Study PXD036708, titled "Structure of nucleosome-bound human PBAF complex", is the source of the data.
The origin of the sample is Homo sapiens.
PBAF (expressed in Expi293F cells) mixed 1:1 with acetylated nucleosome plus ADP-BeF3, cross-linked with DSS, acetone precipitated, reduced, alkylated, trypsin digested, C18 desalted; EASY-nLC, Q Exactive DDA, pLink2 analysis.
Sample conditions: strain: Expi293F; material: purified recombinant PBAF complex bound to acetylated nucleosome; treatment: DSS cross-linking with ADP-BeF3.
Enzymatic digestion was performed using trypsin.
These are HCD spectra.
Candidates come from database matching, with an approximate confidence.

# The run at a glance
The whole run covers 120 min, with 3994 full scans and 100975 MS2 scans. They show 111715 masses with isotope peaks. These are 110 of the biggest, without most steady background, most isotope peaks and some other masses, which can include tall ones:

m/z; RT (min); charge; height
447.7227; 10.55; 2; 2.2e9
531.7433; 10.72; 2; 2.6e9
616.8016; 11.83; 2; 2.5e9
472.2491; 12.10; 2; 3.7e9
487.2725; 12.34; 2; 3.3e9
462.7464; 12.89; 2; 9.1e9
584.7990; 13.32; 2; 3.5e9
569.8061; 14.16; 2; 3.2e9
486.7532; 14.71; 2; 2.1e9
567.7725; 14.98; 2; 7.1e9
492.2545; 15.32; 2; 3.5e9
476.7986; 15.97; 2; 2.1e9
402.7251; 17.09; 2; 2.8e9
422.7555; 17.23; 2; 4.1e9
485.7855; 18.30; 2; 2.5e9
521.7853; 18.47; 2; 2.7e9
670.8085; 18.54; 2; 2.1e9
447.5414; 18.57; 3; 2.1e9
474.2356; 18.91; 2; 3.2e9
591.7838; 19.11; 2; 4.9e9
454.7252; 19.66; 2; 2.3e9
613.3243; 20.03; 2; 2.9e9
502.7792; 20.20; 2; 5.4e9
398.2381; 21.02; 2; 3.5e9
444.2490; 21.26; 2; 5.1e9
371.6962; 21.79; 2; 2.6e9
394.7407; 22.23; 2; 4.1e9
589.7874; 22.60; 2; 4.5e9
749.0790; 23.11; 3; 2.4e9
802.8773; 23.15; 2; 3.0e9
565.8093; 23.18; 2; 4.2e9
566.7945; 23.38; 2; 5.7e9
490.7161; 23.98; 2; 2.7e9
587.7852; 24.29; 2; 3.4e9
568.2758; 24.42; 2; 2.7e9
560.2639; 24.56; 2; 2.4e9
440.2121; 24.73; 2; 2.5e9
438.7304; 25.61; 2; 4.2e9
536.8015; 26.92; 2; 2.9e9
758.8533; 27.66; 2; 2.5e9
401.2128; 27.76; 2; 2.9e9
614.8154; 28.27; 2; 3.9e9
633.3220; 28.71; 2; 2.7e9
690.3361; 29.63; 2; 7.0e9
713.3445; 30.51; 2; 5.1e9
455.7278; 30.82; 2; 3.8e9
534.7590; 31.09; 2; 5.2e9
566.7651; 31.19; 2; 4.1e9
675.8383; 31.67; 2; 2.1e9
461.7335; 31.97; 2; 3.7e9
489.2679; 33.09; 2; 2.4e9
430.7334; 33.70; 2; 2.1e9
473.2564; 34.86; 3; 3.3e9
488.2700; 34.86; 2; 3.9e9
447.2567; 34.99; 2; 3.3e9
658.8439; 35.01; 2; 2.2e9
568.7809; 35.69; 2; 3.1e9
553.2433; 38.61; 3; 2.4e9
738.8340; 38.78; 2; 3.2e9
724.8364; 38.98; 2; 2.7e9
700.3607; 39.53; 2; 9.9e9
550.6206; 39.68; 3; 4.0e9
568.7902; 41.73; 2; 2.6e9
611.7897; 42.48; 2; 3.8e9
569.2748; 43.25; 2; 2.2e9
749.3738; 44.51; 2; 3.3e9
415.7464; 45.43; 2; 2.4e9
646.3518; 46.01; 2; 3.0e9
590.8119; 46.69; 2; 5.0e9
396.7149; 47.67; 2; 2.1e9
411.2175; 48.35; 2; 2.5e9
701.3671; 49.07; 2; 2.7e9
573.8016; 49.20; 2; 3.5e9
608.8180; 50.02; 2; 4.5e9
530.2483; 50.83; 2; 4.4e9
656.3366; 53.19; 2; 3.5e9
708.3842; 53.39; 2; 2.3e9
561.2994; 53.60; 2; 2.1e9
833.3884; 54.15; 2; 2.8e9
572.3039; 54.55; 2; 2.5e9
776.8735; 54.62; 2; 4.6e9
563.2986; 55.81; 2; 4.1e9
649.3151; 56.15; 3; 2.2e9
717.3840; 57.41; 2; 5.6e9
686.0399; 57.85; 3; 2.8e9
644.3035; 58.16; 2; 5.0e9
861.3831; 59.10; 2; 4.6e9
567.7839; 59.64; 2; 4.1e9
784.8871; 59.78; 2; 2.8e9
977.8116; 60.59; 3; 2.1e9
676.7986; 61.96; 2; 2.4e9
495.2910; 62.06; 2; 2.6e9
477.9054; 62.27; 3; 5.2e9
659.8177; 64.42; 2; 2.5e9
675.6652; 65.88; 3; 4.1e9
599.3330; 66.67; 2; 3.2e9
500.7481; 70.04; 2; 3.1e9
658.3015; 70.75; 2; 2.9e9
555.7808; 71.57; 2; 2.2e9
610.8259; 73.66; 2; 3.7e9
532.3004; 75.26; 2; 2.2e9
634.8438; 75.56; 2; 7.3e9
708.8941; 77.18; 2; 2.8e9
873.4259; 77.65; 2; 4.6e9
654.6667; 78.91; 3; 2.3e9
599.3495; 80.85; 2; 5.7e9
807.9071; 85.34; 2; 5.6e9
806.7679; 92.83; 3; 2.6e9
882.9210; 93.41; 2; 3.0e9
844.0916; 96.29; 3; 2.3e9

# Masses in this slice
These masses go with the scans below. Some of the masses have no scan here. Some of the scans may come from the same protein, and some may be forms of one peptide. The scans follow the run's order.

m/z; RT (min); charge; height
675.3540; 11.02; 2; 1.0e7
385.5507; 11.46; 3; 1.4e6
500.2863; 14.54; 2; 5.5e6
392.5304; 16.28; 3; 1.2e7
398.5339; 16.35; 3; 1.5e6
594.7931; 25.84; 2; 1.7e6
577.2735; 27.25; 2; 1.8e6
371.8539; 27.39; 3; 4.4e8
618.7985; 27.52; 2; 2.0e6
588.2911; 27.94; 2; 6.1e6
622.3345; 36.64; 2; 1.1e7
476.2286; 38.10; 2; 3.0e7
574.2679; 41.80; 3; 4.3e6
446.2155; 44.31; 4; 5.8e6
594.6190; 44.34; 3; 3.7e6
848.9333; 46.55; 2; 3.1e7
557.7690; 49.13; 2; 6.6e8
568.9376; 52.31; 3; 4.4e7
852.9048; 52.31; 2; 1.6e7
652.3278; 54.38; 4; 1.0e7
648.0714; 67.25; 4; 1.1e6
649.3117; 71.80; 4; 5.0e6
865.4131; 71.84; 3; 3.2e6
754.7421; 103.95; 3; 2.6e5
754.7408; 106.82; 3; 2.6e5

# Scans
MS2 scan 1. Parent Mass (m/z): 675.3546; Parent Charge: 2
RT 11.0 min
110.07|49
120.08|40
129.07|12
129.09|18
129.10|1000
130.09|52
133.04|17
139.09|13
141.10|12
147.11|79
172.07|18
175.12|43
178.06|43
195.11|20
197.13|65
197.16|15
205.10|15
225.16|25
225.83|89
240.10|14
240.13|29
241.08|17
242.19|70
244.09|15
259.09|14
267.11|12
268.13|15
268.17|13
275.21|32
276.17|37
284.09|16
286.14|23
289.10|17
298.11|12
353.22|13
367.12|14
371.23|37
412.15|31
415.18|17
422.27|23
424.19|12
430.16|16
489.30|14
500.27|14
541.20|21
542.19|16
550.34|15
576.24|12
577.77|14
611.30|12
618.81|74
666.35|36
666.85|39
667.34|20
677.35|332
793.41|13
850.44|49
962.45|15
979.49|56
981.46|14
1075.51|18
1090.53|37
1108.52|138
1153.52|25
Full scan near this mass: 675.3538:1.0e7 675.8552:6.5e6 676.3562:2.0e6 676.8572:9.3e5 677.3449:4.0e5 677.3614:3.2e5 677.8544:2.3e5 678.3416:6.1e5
Explained peaks: {"147.11": "y1 +K", "275.21": "y2 +K", "422.27": "y3 +F", "550.34": "y4 +Q", "793.41": "y6 +NE", "850.44": "y7 +G", "979.49": "y8 +E", "1108.52": "y9 +E", "618.81": "y10++ +K", "242.19": "b2 +LK", "371.23": "b3 +E", "500.27": "b4 +E", "1075.51": "b9", "129.10": "y1-H2O", "130.09": "y1-NH3", "962.45": "y8-NH3", "1090.53": "y9-H2O", "225.16": "b2-NH3", "353.22": "b3-H2O", "666.35": "prec-H2O++", "666.85": "prec-NH3++", "430.16": "EEGN internal", "120.08": "imm(F)"}
Assignment: LKEEGNEQFKK
Probability correct: 0.99

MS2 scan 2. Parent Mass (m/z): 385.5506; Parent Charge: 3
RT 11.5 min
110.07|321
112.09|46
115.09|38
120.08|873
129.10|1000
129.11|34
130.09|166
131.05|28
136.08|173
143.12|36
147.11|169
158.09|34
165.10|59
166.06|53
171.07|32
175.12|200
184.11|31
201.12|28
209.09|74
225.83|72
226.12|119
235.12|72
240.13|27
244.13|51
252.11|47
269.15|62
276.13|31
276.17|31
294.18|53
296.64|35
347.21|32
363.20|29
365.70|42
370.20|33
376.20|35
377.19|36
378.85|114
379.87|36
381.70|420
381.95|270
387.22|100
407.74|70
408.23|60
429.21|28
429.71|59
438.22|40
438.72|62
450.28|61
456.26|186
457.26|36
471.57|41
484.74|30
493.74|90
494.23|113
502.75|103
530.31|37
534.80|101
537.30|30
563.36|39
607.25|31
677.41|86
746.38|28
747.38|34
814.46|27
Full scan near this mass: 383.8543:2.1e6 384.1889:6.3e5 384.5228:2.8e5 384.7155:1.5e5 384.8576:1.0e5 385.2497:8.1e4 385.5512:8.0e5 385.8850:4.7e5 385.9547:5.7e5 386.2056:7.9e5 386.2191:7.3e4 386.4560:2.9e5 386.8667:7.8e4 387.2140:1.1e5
Explained peaks: {"175.12": "y1 +R", "450.28": "y3 +FK", "563.36": "y4 +I", "677.41": "y5 +N", "814.46": "y6 +H", "407.74": "y6++", "456.26": "y7++ +P", "347.21": "y8+++ +K", "244.13": "b2 +DK", "296.64": "b5++ +PHN", "158.09": "y1-NH3", "226.12": "b2-H2O", "379.87": "prec-NH3+++", "110.07": "imm(H)", "112.09": "imm(R-NH3)", "120.08": "imm(F)"}
Assignment: DKPHNIFKR
Probability correct: 0.99

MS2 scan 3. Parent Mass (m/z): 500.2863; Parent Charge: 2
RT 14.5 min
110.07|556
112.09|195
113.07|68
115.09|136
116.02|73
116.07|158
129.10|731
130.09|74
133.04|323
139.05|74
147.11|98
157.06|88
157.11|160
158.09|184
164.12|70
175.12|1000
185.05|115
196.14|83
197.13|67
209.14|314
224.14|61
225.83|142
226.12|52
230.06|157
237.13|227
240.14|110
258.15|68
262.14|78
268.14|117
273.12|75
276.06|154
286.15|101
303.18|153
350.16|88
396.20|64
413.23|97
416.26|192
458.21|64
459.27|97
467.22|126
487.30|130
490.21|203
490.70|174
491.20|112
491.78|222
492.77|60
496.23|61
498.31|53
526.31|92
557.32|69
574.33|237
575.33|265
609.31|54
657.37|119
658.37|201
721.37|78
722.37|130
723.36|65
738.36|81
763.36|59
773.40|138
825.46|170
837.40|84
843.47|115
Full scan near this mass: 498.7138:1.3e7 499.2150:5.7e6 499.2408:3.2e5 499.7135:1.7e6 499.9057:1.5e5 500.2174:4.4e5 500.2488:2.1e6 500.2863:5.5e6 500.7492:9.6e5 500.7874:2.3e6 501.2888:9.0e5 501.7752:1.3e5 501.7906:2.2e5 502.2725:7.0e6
Explained peaks: {"175.12": "y1 +R", "843.47": "y7", "413.23": "b3 +RQQ", "526.31": "b4 +L", "825.46": "b7 +LAD", "157.11": "y1-H2O", "158.09": "y1-NH3", "273.12": "y2-NH3", "268.14": "b2-NH3", "396.20": "b3-NH3", "491.78": "prec-NH3++", "112.09": "imm(R-NH3)"}
Assignment: RQQLLADR
Probability correct: 0.95

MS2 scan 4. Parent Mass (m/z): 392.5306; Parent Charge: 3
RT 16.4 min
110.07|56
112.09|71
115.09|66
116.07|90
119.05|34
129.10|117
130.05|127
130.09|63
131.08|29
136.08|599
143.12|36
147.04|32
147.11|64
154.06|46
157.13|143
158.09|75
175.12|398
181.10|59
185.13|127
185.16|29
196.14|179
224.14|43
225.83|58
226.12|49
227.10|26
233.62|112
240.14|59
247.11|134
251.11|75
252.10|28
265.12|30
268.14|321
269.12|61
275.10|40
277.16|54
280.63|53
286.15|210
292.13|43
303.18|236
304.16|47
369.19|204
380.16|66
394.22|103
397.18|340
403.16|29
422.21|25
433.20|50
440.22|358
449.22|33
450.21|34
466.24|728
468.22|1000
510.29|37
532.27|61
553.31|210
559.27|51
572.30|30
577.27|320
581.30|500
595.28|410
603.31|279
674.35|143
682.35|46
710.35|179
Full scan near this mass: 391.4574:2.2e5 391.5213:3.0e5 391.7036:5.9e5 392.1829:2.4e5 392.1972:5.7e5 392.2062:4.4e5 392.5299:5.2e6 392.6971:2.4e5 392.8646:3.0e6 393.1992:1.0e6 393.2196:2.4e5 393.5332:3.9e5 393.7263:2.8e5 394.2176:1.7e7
Explained peaks: {"175.12": "y1 +R", "303.18": "y2 +Q", "466.24": "y3 +Y", "233.62": "y3++", "595.28": "y4 +E", "268.14": "b2 +E(-h2o)R", "397.18": "b3 +E", "468.22": "b4 +A", "581.30": "b5 +L", "710.35": "b6 +E", "158.09": "y1-NH3", "286.15": "y2-NH3", "449.22": "y3-NH3", "577.27": "y4-H2O", "251.11": "b2-NH3", "380.16": "b3-NH3", "450.21": "b4-H2O", "240.14": "a2", "369.19": "a3", "440.22": "a4", "553.31": "a5", "682.35": "a6", "157.13": "AL-CO internal", "185.13": "AL internal", "292.13": "YQ internal", "112.09": "imm(R-NH3)", "136.08": "imm(Y)"}
Assignment: E(-h2o)REALEYQR
Probability correct: 0.80
Next best: ERE(-h2o)ALEYQR (prob. 0.05)
The site of the modification is ambiguous.

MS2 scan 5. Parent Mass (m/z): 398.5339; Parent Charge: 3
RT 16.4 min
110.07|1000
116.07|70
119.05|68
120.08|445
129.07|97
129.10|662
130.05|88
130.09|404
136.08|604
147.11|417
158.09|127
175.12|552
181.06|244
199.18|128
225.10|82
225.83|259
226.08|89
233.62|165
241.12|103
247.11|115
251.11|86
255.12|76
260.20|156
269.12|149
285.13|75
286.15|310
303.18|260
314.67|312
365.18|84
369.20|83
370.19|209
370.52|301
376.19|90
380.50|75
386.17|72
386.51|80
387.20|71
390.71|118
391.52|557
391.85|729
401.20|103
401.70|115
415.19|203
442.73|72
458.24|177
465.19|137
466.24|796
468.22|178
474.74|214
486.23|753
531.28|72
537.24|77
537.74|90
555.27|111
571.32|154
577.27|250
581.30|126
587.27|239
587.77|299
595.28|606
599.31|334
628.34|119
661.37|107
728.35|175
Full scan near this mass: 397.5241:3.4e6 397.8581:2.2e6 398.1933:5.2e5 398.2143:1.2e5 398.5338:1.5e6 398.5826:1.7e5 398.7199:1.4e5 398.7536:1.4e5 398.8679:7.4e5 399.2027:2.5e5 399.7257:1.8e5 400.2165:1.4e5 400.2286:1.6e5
Explained peaks: {"175.12": "y1 +R", "303.18": "y2 +Q", "466.24": "y3 +Y", "233.62": "y3++", "595.28": "y4 +E", "415.19": "b3 +ERE", "486.23": "b4 +A", "599.31": "b5 +L", "728.35": "b6 +E", "158.09": "y1-NH3", "577.27": "y4-H2O", "269.12": "b2-NH3", "468.22": "b4-H2O", "581.30": "b5-H2O", "387.20": "a3", "571.32": "a5", "136.08": "imm(Y)"}
Assignment: EREALEYQR
Probability correct: 0.99

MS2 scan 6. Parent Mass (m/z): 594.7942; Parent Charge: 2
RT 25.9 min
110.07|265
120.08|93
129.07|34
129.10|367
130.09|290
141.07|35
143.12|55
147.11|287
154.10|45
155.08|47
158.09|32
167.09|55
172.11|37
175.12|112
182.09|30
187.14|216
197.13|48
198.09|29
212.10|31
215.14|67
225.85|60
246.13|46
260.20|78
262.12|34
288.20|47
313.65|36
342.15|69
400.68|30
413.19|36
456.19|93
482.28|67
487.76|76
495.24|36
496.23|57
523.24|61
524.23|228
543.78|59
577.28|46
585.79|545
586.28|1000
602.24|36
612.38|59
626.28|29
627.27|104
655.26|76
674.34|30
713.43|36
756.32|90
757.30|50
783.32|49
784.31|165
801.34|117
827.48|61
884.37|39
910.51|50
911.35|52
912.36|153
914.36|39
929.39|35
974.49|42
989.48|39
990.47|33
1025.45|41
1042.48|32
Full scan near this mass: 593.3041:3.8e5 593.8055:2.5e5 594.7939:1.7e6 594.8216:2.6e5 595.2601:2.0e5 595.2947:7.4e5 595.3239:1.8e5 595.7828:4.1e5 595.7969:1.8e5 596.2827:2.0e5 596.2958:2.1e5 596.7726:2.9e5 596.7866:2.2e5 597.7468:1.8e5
Explained peaks: {"147.11": "y1 +K", "260.20": "y2 +L", "989.48": "y7", "495.24": "y7++", "801.34": "b6", "929.39": "b7 +Q", "1042.48": "b8 +L", "129.10": "y1-H2O", "130.09": "y1-NH3", "182.09": "b2-H2O", "523.24": "b4-H2O", "524.23": "b4-NH3", "262.12": "b4-H2O++", "655.26": "b5-NH3", "783.32": "b6-H2O", "784.31": "b6-NH3", "912.36": "b7-NH3", "456.19": "b7-H2O++", "1025.45": "b8-NH3", "172.11": "a2", "585.79": "prec-H2O++", "586.28": "prec-NH3++", "342.15": "FH(cam) internal", "413.19": "AFH(cam) internal", "602.24": "FH(cam)ME internal", "110.07": "imm(H)", "120.08": "imm(F)"}
Assignment: QAFH(cam)MEQLK
Probability correct: 0.65

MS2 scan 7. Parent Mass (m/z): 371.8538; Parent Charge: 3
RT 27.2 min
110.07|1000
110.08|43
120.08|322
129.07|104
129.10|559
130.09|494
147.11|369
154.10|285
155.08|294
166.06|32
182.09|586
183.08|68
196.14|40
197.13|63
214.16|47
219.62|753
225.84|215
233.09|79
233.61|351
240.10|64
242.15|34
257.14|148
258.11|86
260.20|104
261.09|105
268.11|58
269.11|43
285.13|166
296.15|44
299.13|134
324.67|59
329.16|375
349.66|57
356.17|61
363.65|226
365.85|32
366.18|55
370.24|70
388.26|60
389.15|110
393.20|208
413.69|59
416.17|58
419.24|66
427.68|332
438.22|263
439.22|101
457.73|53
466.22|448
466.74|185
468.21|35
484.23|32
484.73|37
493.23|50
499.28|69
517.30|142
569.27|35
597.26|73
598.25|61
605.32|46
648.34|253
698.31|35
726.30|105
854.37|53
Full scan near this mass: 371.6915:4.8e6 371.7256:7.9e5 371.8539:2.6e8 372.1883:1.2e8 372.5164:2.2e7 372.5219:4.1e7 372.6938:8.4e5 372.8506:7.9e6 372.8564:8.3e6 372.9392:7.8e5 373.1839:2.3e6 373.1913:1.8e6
Explained peaks: -
Assignment: none found

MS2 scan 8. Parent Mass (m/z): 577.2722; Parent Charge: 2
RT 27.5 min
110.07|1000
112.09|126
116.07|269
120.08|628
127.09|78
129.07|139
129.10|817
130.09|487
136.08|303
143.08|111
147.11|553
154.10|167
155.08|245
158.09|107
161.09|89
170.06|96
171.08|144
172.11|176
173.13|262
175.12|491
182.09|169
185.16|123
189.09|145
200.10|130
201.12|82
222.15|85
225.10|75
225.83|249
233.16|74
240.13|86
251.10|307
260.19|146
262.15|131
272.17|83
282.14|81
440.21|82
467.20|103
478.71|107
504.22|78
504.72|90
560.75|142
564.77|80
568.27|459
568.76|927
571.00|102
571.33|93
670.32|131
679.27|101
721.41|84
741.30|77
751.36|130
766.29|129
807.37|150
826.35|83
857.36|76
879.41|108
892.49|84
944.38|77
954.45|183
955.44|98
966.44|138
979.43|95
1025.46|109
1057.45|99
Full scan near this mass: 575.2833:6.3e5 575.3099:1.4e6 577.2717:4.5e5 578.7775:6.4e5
Explained peaks: {"147.11": "y1 +K", "260.19": "y2 +L", "670.32": "y5 +ME(na)Q", "807.37": "y6 +H", "954.45": "y7 +F", "200.10": "b2 +QA", "766.29": "b6", "504.22": "b8++ +QL", "129.10": "y1-H2O", "130.09": "y1-NH3", "182.09": "b2-H2O", "467.20": "b4-NH3", "172.11": "a2", "568.27": "prec-H2O++", "568.76": "prec-NH3++", "110.07": "imm(H)", "120.08": "imm(F)"}
Assignment: QAFHMEQLK with a sodium ion in place of a proton (+21.982 Da) (unlocalised)
Probability correct: 0.90

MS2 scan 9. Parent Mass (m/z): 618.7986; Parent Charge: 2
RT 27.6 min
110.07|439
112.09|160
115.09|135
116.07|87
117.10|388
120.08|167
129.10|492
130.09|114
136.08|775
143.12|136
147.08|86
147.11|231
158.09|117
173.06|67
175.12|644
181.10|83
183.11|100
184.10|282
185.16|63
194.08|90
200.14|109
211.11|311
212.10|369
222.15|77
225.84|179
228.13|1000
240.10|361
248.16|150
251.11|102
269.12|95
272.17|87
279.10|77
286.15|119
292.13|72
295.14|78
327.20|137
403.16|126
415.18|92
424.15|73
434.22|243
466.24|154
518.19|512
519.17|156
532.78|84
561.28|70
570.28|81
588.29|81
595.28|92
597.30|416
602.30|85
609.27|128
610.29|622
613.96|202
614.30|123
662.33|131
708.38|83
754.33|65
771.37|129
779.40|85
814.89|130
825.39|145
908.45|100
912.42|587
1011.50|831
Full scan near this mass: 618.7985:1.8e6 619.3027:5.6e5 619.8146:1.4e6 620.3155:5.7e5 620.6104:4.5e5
Explained peaks: -
Assignment: no peptide assigned

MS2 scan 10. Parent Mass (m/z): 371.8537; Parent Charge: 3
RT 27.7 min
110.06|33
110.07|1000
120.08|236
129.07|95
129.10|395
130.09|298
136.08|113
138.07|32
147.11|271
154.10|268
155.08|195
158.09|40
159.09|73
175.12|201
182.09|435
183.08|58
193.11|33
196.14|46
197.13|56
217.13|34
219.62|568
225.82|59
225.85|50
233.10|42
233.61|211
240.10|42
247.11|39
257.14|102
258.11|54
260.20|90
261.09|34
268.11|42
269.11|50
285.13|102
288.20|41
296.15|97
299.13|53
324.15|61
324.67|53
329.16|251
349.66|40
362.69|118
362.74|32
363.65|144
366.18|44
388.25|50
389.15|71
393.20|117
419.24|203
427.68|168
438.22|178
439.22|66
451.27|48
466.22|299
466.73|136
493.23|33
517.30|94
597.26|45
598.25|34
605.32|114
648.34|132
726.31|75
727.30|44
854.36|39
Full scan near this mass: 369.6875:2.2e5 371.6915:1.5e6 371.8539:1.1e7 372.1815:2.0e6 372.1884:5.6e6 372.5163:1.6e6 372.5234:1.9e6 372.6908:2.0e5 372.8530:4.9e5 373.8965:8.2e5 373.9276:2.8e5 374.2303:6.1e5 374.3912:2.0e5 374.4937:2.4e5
Explained peaks: -
Assignment: no reliable match

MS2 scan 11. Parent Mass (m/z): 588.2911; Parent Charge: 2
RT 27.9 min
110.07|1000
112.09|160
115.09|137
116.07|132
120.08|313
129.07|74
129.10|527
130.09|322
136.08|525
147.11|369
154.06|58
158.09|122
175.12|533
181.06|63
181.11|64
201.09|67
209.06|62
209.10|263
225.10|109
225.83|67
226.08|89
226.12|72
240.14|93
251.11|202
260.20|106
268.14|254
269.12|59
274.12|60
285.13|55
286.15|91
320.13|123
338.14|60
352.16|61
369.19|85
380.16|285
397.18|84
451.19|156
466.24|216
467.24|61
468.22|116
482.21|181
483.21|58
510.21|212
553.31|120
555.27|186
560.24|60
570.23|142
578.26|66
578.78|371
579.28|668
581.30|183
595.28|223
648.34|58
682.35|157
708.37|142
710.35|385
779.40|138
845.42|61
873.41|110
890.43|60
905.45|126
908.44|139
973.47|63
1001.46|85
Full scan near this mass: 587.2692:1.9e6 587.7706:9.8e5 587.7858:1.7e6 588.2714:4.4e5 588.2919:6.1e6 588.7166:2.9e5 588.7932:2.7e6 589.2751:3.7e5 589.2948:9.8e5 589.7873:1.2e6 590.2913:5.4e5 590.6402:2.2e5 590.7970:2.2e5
Compared with scan 5, this peptide measures about 18.01 Da lighter. The peaks in common include that scan's y1, y3 and y4. Shifted by that mass: that scan's b3 to 397.18, b4 to 468.22, b5 to 581.30, b6 to 710.35.
Explained peaks: {"175.12": "y1 +R", "466.24": "y3 +YQ", "595.28": "y4 +E", "708.37": "y5 +L", "779.40": "y6 +A", "908.44": "y7 +E", "268.14": "b2 +(pyro)-ER", "397.18": "b3 +E", "468.22": "b4 +A", "581.30": "b5 +L", "710.35": "b6 +E", "873.41": "b7 +Y", "1001.46": "b8 +Q", "158.09": "y1-NH3", "286.15": "y2-NH3", "890.43": "y7-H2O", "251.11": "b2-NH3", "380.16": "b3-NH3", "451.19": "b4-NH3", "240.14": "a2", "369.19": "a3", "553.31": "a5", "682.35": "a6", "845.42": "a7", "973.47": "a8", "112.09": "imm(R-NH3)", "136.08": "imm(Y)"}
Assignment: (pyro)-EREALEYQR
Probability correct: 0.55

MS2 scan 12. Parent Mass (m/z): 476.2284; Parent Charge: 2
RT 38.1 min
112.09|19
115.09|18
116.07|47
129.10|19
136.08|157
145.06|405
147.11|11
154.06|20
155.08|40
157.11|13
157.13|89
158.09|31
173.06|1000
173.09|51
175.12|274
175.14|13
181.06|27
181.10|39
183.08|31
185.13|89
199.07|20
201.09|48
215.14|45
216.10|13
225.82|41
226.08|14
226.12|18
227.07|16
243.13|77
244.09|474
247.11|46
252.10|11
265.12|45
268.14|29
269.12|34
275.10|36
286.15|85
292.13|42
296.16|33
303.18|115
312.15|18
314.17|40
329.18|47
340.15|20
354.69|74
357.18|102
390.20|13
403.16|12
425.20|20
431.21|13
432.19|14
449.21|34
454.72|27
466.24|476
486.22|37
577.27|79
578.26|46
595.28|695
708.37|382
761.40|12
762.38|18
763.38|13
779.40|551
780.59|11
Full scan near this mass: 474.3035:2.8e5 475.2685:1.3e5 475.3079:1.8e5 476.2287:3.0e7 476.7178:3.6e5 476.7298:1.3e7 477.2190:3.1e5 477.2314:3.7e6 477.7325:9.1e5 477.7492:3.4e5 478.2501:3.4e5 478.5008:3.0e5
Compared with scan 5, the neutral mass is about 242.14 Da lighter. The peaks in common include scan 5's y1, y2, y3 and y4. Shifted by that mass: scan 5's b3 to 173.06 (b1 here), b4 to 244.09 (b2 here), b5 to 357.18 (b3 here), b6 to 486.22 (b4 here).
Explained peaks: {"175.12": "y1 +R", "303.18": "y2 +Q", "466.24": "y3 +Y", "595.28": "y4 +E", "708.37": "y5 +L", "354.69": "y5++", "779.40": "y6 +A", "390.20": "y6++", "173.06": "b1 +(carb)-E", "244.09": "b2 +A", "357.18": "b3 +L", "486.22": "b4 +E", "157.11": "y1-H2O", "158.09": "y1-NH3", "286.15": "y2-NH3", "449.21": "y3-NH3", "577.27": "y4-H2O", "578.26": "y4-NH3", "761.40": "y6-H2O", "762.38": "y6-NH3", "226.08": "b2-H2O", "145.06": "a1", "216.10": "a2", "329.18": "a3", "157.13": "AL-CO internal", "185.13": "AL internal", "215.14": "LE-CO internal", "243.13": "LE internal", "292.13": "YQ internal", "296.16": "ALE-H2O internal", "314.17": "ALE internal", "112.09": "imm(R-NH3)", "136.08": "imm(Y)"}
Assignment: (carb)-EALEYQR
Probability correct: 0.90

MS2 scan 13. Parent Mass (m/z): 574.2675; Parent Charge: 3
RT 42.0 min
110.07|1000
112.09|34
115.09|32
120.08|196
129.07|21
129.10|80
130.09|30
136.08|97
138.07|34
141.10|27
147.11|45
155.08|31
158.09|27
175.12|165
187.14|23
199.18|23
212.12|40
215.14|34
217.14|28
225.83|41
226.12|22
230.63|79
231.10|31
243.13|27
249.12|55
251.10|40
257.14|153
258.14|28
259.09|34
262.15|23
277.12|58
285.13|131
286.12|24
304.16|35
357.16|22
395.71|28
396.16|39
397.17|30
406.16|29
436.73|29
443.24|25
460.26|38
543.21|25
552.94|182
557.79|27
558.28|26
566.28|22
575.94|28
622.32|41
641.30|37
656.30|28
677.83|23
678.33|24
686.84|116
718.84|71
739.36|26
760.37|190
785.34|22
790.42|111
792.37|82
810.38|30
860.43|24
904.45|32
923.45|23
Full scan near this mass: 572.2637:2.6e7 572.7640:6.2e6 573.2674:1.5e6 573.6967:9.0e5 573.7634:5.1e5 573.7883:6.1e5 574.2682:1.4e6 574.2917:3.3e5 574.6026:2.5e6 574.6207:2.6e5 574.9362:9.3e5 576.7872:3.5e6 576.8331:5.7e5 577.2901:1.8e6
Explained peaks: {"175.12": "y1 +R", "304.16": "y2 +E", "460.26": "y3 +R", "230.63": "y3++", "718.84": "y11++", "792.37": "y12++ +F", "285.13": "b2 +HF", "656.30": "b5 +EEL", "785.34": "b6 +E", "158.09": "y1-NH3", "443.24": "y3-NH3", "686.84": "y11-CH4SO++", "760.37": "y12-CH4SO++", "396.16": "b3-H2O", "257.14": "a2", "552.94": "prec-CH4SO+++", "187.14": "TI-CO internal", "215.14": "TI internal", "231.10": "ET internal", "243.13": "EL internal", "249.12": "FE-CO internal", "259.09": "EE internal", "277.12": "FE internal", "406.16": "FEE internal", "110.07": "imm(H)", "112.09": "imm(R-NH3)", "120.08": "imm(F)"}
Assignment: HFEELETIM(ox)DRER
Probability correct: 0.99

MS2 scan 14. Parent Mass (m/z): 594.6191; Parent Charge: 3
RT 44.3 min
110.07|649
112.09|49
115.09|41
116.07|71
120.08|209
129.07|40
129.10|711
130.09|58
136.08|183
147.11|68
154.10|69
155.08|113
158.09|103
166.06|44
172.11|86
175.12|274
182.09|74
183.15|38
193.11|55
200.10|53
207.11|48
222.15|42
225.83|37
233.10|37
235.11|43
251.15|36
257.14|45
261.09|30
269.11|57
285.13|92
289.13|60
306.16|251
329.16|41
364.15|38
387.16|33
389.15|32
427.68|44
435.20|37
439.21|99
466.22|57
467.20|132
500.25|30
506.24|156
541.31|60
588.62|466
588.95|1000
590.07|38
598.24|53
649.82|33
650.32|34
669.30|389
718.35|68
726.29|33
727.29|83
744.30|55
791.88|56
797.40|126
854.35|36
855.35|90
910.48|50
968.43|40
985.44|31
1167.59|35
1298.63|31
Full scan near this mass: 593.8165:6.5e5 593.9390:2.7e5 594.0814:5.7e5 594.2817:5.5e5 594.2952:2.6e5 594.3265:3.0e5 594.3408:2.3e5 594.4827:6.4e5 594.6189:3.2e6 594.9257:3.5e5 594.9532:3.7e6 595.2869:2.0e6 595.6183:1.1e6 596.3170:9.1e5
Explained peaks: {"175.12": "y1 +R", "306.16": "y2 +M", "435.20": "y3 +E", "506.24": "y4 +A", "669.30": "y5 +Y", "797.40": "y6 +K", "910.48": "y7 +L", "1167.59": "y9 +EQ", "1298.63": "y10 +M", "649.82": "y10++", "718.35": "y11++ +H", "791.88": "y12++ +F", "200.10": "b2 +QA", "158.09": "y1-NH3", "289.13": "y2-NH3", "182.09": "b2-H2O", "329.16": "b3-H2O", "466.22": "b4-H2O", "467.20": "b4-NH3", "598.24": "b5-NH3", "726.29": "b6-H2O", "727.29": "b6-NH3", "364.15": "b6-NH3++", "854.35": "b7-H2O", "855.35": "b7-NH3", "427.68": "b7-H2O++", "968.43": "b8-NH3", "172.11": "a2", "588.62": "prec-H2O+++", "588.95": "prec-NH3+++", "207.11": "YA-CO internal", "233.10": "ME-CO internal", "235.11": "YA internal", "257.14": "FH-CO internal", "261.09": "ME internal", "269.11": "HM internal", "285.13": "FH internal", "389.15": "MEQ internal", "110.07": "imm(H)", "112.09": "imm(R-NH3)", "120.08": "imm(F)", "136.08": "imm(Y)", "650.32": "y10++ iso1"}
Assignment: QAFHMEQLKYAEMR
Probability correct: 0.99

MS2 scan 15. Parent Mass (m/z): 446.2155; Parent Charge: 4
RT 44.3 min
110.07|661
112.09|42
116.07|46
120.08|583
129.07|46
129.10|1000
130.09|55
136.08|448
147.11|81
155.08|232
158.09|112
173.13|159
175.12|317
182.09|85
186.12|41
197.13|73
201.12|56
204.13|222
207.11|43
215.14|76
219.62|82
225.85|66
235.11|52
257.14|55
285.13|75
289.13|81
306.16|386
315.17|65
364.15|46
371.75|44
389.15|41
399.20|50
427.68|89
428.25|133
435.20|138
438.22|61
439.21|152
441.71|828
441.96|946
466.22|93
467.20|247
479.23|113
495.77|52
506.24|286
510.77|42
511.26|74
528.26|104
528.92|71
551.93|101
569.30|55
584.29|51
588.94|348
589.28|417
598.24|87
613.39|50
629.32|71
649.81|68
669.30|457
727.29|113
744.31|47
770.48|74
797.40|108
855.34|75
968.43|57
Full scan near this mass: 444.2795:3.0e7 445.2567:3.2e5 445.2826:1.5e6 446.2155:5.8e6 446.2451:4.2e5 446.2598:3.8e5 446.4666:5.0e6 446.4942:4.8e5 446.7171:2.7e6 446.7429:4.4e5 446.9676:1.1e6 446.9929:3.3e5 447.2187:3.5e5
The same neutral mass as scan 14, in a different charge state and at about the same time. The peaks in common include that scan's y1, y2, y3, y4, y5, y6 and y10++.
Explained peaks: {"175.12": "y1 +R", "306.16": "y2 +M", "435.20": "y3 +E", "506.24": "y4 +A", "669.30": "y5 +Y", "797.40": "y6 +K", "399.20": "y6++", "584.29": "y9++ +EQL", "649.81": "y10++ +M", "479.23": "y11+++ +H", "528.26": "y12+++ +F", "551.93": "y13+++ +A", "744.31": "b6", "158.09": "y1-NH3", "289.13": "y2-NH3", "510.77": "y8-H2O++", "511.26": "y8-NH3++", "182.09": "b2-H2O", "466.22": "b4-H2O", "467.20": "b4-NH3", "598.24": "b5-NH3", "727.29": "b6-NH3", "364.15": "b6-NH3++", "855.34": "b7-NH3", "427.68": "b7-H2O++", "968.43": "b8-NH3", "441.71": "prec-H2O++++", "441.96": "prec-NH3++++", "207.11": "YA-CO internal", "235.11": "YA internal", "257.14": "FH-CO internal", "285.13": "FH internal", "389.15": "MEQ internal", "110.07": "imm(H)", "112.09": "imm(R-NH3)", "120.08": "imm(F)", "136.08": "imm(Y)"}
Assignment: QAFHMEQLKYAEMR
Probability correct: 0.99

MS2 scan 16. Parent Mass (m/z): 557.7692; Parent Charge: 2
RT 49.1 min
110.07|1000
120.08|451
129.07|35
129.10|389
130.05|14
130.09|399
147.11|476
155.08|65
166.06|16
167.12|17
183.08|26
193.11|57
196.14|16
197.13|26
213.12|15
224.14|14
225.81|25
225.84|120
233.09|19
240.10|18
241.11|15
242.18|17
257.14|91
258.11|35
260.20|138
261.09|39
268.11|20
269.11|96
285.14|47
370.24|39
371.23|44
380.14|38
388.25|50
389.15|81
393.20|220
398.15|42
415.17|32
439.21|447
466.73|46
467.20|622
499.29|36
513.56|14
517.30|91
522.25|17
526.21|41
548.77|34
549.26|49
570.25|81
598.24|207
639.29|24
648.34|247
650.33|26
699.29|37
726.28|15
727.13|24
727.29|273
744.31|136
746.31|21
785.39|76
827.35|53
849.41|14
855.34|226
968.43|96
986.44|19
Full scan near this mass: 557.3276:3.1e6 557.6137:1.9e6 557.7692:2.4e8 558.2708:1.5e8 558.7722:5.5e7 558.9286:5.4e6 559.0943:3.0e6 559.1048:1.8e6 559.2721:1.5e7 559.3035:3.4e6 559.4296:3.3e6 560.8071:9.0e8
Relative to scan 8, this peptide measures about 39.01 Da lighter. Shared peaks include that scan's y1 and y2. Shifted by that mass: scan 8's b6 to 727.29.
Explained peaks: {"147.11": "y1 +K", "260.20": "y2 +L", "388.25": "y3 +Q", "517.30": "y4 +E", "648.34": "y5 +M", "785.39": "y6 +H", "393.20": "y6++", "466.73": "y7++ +F", "183.08": "b2 +(pyro)-QA", "467.20": "b4 +FH", "598.24": "b5 +M", "727.29": "b6 +E", "855.34": "b7 +Q", "968.43": "b8 +L", "129.10": "y1-H2O", "130.09": "y1-NH3", "242.18": "y2-H2O", "370.24": "y3-H2O", "371.23": "y3-NH3", "499.29": "y4-H2O", "155.08": "a2", "439.21": "a4", "570.25": "a5", "699.29": "a6", "827.35": "a7", "548.77": "prec-H2O++", "549.26": "prec-NH3++", "233.09": "ME-CO internal", "240.10": "EQ-H2O internal", "241.11": "HM-CO internal", "257.14": "FH-CO internal", "258.11": "EQ internal", "261.09": "ME internal", "269.11": "HM internal", "285.14": "FH internal", "380.14": "HME-H2O internal", "389.15": "MEQ internal", "398.15": "HME internal", "526.21": "HMEQ internal", "110.07": "imm(H)", "120.08": "imm(F)"}
Assignment: (pyro)-QAFHMEQLK
Probability correct: 0.99

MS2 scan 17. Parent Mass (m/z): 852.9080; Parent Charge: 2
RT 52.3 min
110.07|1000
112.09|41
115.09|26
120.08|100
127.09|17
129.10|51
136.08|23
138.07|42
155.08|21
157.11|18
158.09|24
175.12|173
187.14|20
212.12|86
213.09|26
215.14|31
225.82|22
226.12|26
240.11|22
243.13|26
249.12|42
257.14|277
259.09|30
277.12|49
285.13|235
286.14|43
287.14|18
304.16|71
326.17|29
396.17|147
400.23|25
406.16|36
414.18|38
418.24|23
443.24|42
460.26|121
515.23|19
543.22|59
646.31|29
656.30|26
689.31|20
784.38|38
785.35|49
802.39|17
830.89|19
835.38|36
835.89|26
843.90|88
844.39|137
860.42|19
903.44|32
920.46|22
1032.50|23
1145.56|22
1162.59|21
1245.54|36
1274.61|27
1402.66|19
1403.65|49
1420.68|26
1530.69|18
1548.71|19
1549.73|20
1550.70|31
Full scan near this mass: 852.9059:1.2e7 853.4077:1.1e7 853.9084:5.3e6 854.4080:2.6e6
Against scan 13, the neutral mass is about 15.98 Da lighter. Shared peaks include that scan's b2, b5, b6, y1, y2 and y3. Shifted by that mass, divided by the ion's charge: scan 13's y12++ to 784.38.
Explained peaks: {"175.12": "y1 +R", "304.16": "y2 +E", "460.26": "y3 +R", "920.46": "y7", "1162.59": "y9 +LE", "646.31": "y10++ +E", "1420.68": "y11 +E", "784.38": "y12++ +F", "285.13": "b2 +HF", "414.18": "b3 +E", "543.22": "b4 +E", "656.30": "b5 +L", "785.35": "b6 +E", "1245.54": "b10", "1530.69": "b12 +RE", "157.11": "y1-H2O", "158.09": "y1-NH3", "287.14": "y2-NH3", "443.24": "y3-NH3", "689.31": "y5-NH3", "802.39": "y6-NH3", "903.44": "y7-NH3", "1145.56": "y9-NH3", "1274.61": "y10-NH3", "1402.66": "y11-H2O", "1403.65": "y11-NH3", "1549.73": "y12-H2O", "1550.70": "y12-NH3", "396.17": "b3-H2O", "257.14": "a2", "843.90": "prec-H2O++", "844.39": "prec-NH3++", "187.14": "TI-CO internal", "215.14": "TI internal", "243.13": "EL internal", "249.12": "FE-CO internal", "259.09": "EE internal", "277.12": "FE internal", "406.16": "FEE internal", "110.07": "imm(H)", "112.09": "imm(R-NH3)", "120.08": "imm(F)"}
Assignment: HFEELETIMDRER
Probability correct: 0.90

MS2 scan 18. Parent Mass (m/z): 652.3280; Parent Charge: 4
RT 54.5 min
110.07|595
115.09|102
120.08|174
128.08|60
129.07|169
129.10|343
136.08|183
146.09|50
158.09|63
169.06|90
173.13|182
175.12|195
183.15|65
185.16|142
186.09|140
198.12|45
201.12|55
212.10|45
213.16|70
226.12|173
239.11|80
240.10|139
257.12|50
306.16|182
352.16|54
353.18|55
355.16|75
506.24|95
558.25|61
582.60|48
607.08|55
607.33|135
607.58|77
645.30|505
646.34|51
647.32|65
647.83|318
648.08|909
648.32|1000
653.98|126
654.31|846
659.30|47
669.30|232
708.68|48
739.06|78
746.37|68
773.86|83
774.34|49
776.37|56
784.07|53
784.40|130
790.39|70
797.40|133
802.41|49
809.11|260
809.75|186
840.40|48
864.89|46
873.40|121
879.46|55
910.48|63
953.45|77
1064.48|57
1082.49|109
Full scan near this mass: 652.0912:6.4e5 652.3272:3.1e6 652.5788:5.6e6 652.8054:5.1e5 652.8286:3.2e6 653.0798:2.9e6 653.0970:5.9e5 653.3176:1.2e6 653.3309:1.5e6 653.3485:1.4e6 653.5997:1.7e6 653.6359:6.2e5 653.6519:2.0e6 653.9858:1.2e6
Relative to scan 14, the neutral mass is about 824.45 Da heavier. The peaks in common include that scan's y1, y2, y4, y5, y6 and y7.
Explained peaks: {"175.12": "y1 +R", "306.16": "y2 +M", "506.24": "y4 +AE", "669.30": "y5 +Y", "797.40": "y6 +K", "910.48": "y7 +L", "708.68": "y17+++", "746.37": "y18+++ +L", "784.07": "y19+++ +L", "257.12": "b2 +QQ", "158.09": "y1-NH3", "239.11": "b2-H2O", "240.10": "b2-NH3", "353.18": "b3-NH3", "646.34": "b11-NH3++", "776.37": "b13-NH3++", "840.40": "b14-NH3++", "647.83": "prec-H2O++++", "648.08": "prec-NH3++++", "110.07": "imm(H)", "120.08": "imm(F)", "136.08": "imm(Y)", "648.32": "prec-NH3++++ iso1"}
Assignment: QQLLADRQAFHMEQLKYAEMR
Probability correct: 0.90

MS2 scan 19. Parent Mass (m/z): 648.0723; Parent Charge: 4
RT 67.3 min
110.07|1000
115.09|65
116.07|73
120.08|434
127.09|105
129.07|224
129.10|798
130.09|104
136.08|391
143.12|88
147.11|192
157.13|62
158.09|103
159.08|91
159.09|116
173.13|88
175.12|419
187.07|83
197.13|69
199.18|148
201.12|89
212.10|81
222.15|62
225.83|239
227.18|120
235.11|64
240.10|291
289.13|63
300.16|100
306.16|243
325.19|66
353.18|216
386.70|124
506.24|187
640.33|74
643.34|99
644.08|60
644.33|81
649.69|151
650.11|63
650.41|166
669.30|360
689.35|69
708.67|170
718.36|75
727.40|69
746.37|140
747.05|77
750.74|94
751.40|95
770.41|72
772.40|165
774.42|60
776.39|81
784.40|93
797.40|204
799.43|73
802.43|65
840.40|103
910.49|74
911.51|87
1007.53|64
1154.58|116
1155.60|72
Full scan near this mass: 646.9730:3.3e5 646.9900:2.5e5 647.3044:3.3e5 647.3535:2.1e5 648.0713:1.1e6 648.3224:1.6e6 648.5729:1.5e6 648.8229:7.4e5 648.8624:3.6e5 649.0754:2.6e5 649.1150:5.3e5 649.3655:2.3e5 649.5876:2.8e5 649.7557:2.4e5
Compared with scan 18, this peptide measures about 17.02 Da lighter. Shared peaks include scan 18's y1, y2, y4, y5, y6, y7, y17+++ and y18+++. Shifted by that mass: scan 18's b2 to 240.10.
Explained peaks: {"175.12": "y1 +R", "306.16": "y2 +M", "506.24": "y4 +AE", "669.30": "y5 +Y", "797.40": "y6 +K", "910.49": "y7 +L", "708.67": "y17+++", "746.37": "y18+++ +L", "240.10": "b2 +(pyro)-QQ", "353.18": "b3 +L", "1007.53": "b9", "1154.58": "b10 +F", "840.40": "b14++", "158.09": "y1-NH3", "289.13": "y2-NH3", "212.10": "a2", "325.19": "a3", "159.08": "AD-CO internal", "187.07": "AD internal", "199.18": "LL-CO internal", "227.18": "LL internal", "235.11": "YA internal", "300.16": "LAD internal", "110.07": "imm(H)", "120.08": "imm(F)", "136.08": "imm(Y)"}
Assignment: (pyro)-QQLLADRQAFHMEQLKYAEMR
Probability correct: 0.99

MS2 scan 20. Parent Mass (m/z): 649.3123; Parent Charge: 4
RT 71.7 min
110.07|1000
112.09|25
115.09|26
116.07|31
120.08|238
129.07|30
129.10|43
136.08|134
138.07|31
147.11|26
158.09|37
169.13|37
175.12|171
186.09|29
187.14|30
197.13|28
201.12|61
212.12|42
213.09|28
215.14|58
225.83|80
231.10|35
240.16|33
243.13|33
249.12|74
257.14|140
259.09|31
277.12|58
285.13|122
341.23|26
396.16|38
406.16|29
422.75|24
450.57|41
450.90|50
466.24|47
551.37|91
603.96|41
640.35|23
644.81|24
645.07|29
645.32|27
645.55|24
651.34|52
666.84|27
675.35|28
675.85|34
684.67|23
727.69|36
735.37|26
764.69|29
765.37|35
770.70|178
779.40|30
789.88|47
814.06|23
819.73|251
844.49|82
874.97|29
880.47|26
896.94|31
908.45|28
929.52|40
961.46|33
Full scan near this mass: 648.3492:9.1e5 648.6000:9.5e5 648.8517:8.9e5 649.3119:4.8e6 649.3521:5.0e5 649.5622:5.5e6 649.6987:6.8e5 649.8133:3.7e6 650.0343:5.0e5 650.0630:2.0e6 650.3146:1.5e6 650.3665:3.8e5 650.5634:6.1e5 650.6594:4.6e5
Compared with scan 12, this peptide measures about 1642.78 Da heavier. Shared peaks include that scan's y1, y3 and y6.
Explained peaks: {"175.12": "y1 +R", "466.24": "y3 +YQ", "779.40": "y6 +ALE", "908.45": "y7 +E", "675.35": "y10++ +RER", "450.57": "y10+++", "603.96": "y14+++", "684.67": "y16+++ +LE", "727.69": "y17+++ +E", "770.70": "y18+++ +E", "819.73": "y19+++ +F", "285.13": "b2 +HF", "764.69": "b18+++", "158.09": "y1-NH3", "666.84": "y10-NH3++", "789.88": "y12-NH3++", "896.94": "y14-NH3++", "961.46": "y15-NH3++", "396.16": "b3-H2O", "257.14": "a2", "644.81": "prec-H2O++++", "187.14": "TI-CO internal", "197.13": "TI-H2O internal", "213.09": "ET-H2O internal", "215.14": "TI internal", "231.10": "ET internal", "243.13": "EL internal", "249.12": "FE-CO internal", "259.09": "EE internal", "277.12": "FE internal", "406.16": "FEE internal", "110.07": "imm(H)", "112.09": "imm(R-NH3)", "120.08": "imm(F)", "136.08": "imm(Y)", "450.90": "y10+++ iso1", "645.07": "prec-H2O++++ iso1", "675.85": "y10++ iso1"}
Assignment: HFEELETIMDREREALEYQR
Probability correct: 0.99

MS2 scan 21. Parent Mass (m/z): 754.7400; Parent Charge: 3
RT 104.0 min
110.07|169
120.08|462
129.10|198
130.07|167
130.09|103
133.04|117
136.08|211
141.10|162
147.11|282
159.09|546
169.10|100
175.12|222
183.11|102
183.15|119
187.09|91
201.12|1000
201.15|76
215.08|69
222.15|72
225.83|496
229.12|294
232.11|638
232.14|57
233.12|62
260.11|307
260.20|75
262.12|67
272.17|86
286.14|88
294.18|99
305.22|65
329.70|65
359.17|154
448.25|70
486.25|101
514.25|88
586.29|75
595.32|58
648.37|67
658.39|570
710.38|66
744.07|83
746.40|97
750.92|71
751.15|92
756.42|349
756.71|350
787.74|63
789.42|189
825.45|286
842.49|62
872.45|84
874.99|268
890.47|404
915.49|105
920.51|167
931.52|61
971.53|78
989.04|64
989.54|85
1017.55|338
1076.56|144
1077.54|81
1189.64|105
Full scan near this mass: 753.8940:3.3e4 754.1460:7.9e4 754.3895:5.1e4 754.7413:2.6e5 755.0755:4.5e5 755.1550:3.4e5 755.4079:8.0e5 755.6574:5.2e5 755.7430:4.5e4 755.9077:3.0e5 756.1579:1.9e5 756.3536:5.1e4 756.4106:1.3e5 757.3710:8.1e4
Explained peaks: {"147.11": "y1 +K", "260.20": "y2 +I", "825.45": "y14++", "874.99": "y15++ +V", "931.52": "y16++ +L", "989.04": "y17++ +N(deam)", "1017.55": "y18++ +G", "229.12": "b2 +DL", "286.14": "b3 +G", "514.25": "b5 +N(deam)L", "129.10": "y1-H2O", "130.09": "y1-NH3", "201.12": "a2", "120.08": "imm(F)", "989.54": "y17++ iso1"}
Assignment: DLGN(deam)LVLRPFGLSTENFQIK
Probability correct: 0.90

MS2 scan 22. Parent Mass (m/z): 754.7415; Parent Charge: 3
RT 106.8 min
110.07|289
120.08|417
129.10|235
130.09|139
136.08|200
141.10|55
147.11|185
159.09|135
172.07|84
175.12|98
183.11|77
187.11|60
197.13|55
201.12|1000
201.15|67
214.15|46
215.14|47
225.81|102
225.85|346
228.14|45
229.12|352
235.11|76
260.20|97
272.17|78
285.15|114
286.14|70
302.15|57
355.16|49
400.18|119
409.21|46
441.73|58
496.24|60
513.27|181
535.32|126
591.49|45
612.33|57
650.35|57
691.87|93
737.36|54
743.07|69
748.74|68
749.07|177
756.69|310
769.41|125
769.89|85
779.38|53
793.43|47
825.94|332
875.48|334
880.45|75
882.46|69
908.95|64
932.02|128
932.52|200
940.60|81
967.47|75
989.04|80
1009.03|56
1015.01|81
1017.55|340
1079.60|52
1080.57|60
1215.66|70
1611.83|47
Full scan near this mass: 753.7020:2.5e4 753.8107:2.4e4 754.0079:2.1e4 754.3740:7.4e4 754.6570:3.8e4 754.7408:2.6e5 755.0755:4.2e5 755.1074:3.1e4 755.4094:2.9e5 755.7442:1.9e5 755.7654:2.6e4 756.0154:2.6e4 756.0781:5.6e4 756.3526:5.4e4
The same precursor as scan 21, but 3 min later. A modification may sit on another residue here, which would move the fragments between the two sites. The peaks in common include scan 21's b2, b3, y1, y2, y17++ and y18++.
Explained peaks: {"147.11": "y1 +K", "260.20": "y2 +I", "535.32": "y4 +FQ", "650.35": "y5 +N(deam)", "779.38": "y6 +E", "880.45": "y7 +T", "967.47": "y8 +S", "1080.57": "y9 +L", "769.41": "y13++", "825.94": "y14++ +L", "875.48": "y15++ +V", "932.02": "y16++ +L", "989.04": "y17++ +N", "1017.55": "y18++ +G", "229.12": "b2 +DL", "286.14": "b3 +G", "400.18": "b4 +N", "513.27": "b5 +L", "612.33": "b6 +V", "129.10": "y1-H2O", "130.09": "y1-NH3", "1009.03": "y18-NH3++", "496.24": "b5-NH3", "201.12": "a2", "748.74": "prec-H2O+++", "749.07": "prec-NH3+++", "172.07": "GN internal", "228.14": "NL internal", "285.15": "LGN internal", "302.15": "PFG internal", "120.08": "imm(F)", "932.52": "y16++ iso1"}
Assignment: DLGNLVLRPFGLSTEN(deam)FQIK
Probability correct: 0.98

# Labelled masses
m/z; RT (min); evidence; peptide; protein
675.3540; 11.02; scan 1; LKEEGNEQFKK; TTC1
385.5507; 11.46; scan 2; DKPHNIFKR; DNAJB1
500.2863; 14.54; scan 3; RQQLLADR; SMARCC2
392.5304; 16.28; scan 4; E(-h2o)REALEYQR (site uncertain); SMARCC2
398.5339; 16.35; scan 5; EREALEYQR; SMARCC2
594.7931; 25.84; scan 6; QAFH(cam)MEQLK (uncertain); SMARCC2, if the peptide is right
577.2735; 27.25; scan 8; QAFHMEQLK + a sodium ion in place of a proton (+21.982 Da) (site open); SMARCC2
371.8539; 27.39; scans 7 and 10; unassigned; -
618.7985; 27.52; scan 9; unassigned; -
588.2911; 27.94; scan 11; (pyro)-EREALEYQR (uncertain); SMARCC2, if the peptide is right
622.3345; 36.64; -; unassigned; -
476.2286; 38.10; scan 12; (carb)-EALEYQR; SMARCC2
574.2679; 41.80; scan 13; HFEELETIM(ox)DRER; SMARCC2
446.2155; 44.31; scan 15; QAFHMEQLKYAEMR; SMARCC2
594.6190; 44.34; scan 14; QAFHMEQLKYAEMR; SMARCC2
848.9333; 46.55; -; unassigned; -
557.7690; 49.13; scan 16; (pyro)-QAFHMEQLK; SMARCC2
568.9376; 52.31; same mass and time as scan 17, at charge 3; HFEELETIMDRER; SMARCC2
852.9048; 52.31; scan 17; HFEELETIMDRER; SMARCC2
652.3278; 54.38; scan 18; QQLLADRQAFHMEQLKYAEMR; SMARCC2
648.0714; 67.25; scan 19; (pyro)-QQLLADRQAFHMEQLKYAEMR; SMARCC2
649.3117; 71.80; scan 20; HFEELETIMDREREALEYQR; SMARCC2
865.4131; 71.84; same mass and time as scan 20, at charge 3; HFEELETIMDREREALEYQR; SMARCC2
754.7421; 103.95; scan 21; DLGN(deam)LVLRPFGLSTENFQIK; TTC1
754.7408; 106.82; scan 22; DLGNLVLRPFGLSTEN(deam)FQIK; TTC1

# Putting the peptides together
- Scans 1, 21 and 22: 2 peptides of Tetratricopeptide repeat protein 1 (TTC1, Q99614). These scans cover residues 119-129 and 253-272 of its 292 residues.
- Scans 3, 4, 5, 8, 12, 13, 14, 15, 16, 17, 18, 19 and 20: 8 peptides of SWI/SNF complex subunit SMARCC2 (SMARCC2, Q8TAQ2). These scans cover residues 905-945 of its 1214 residues. Scans 6 and 11 may belong here too.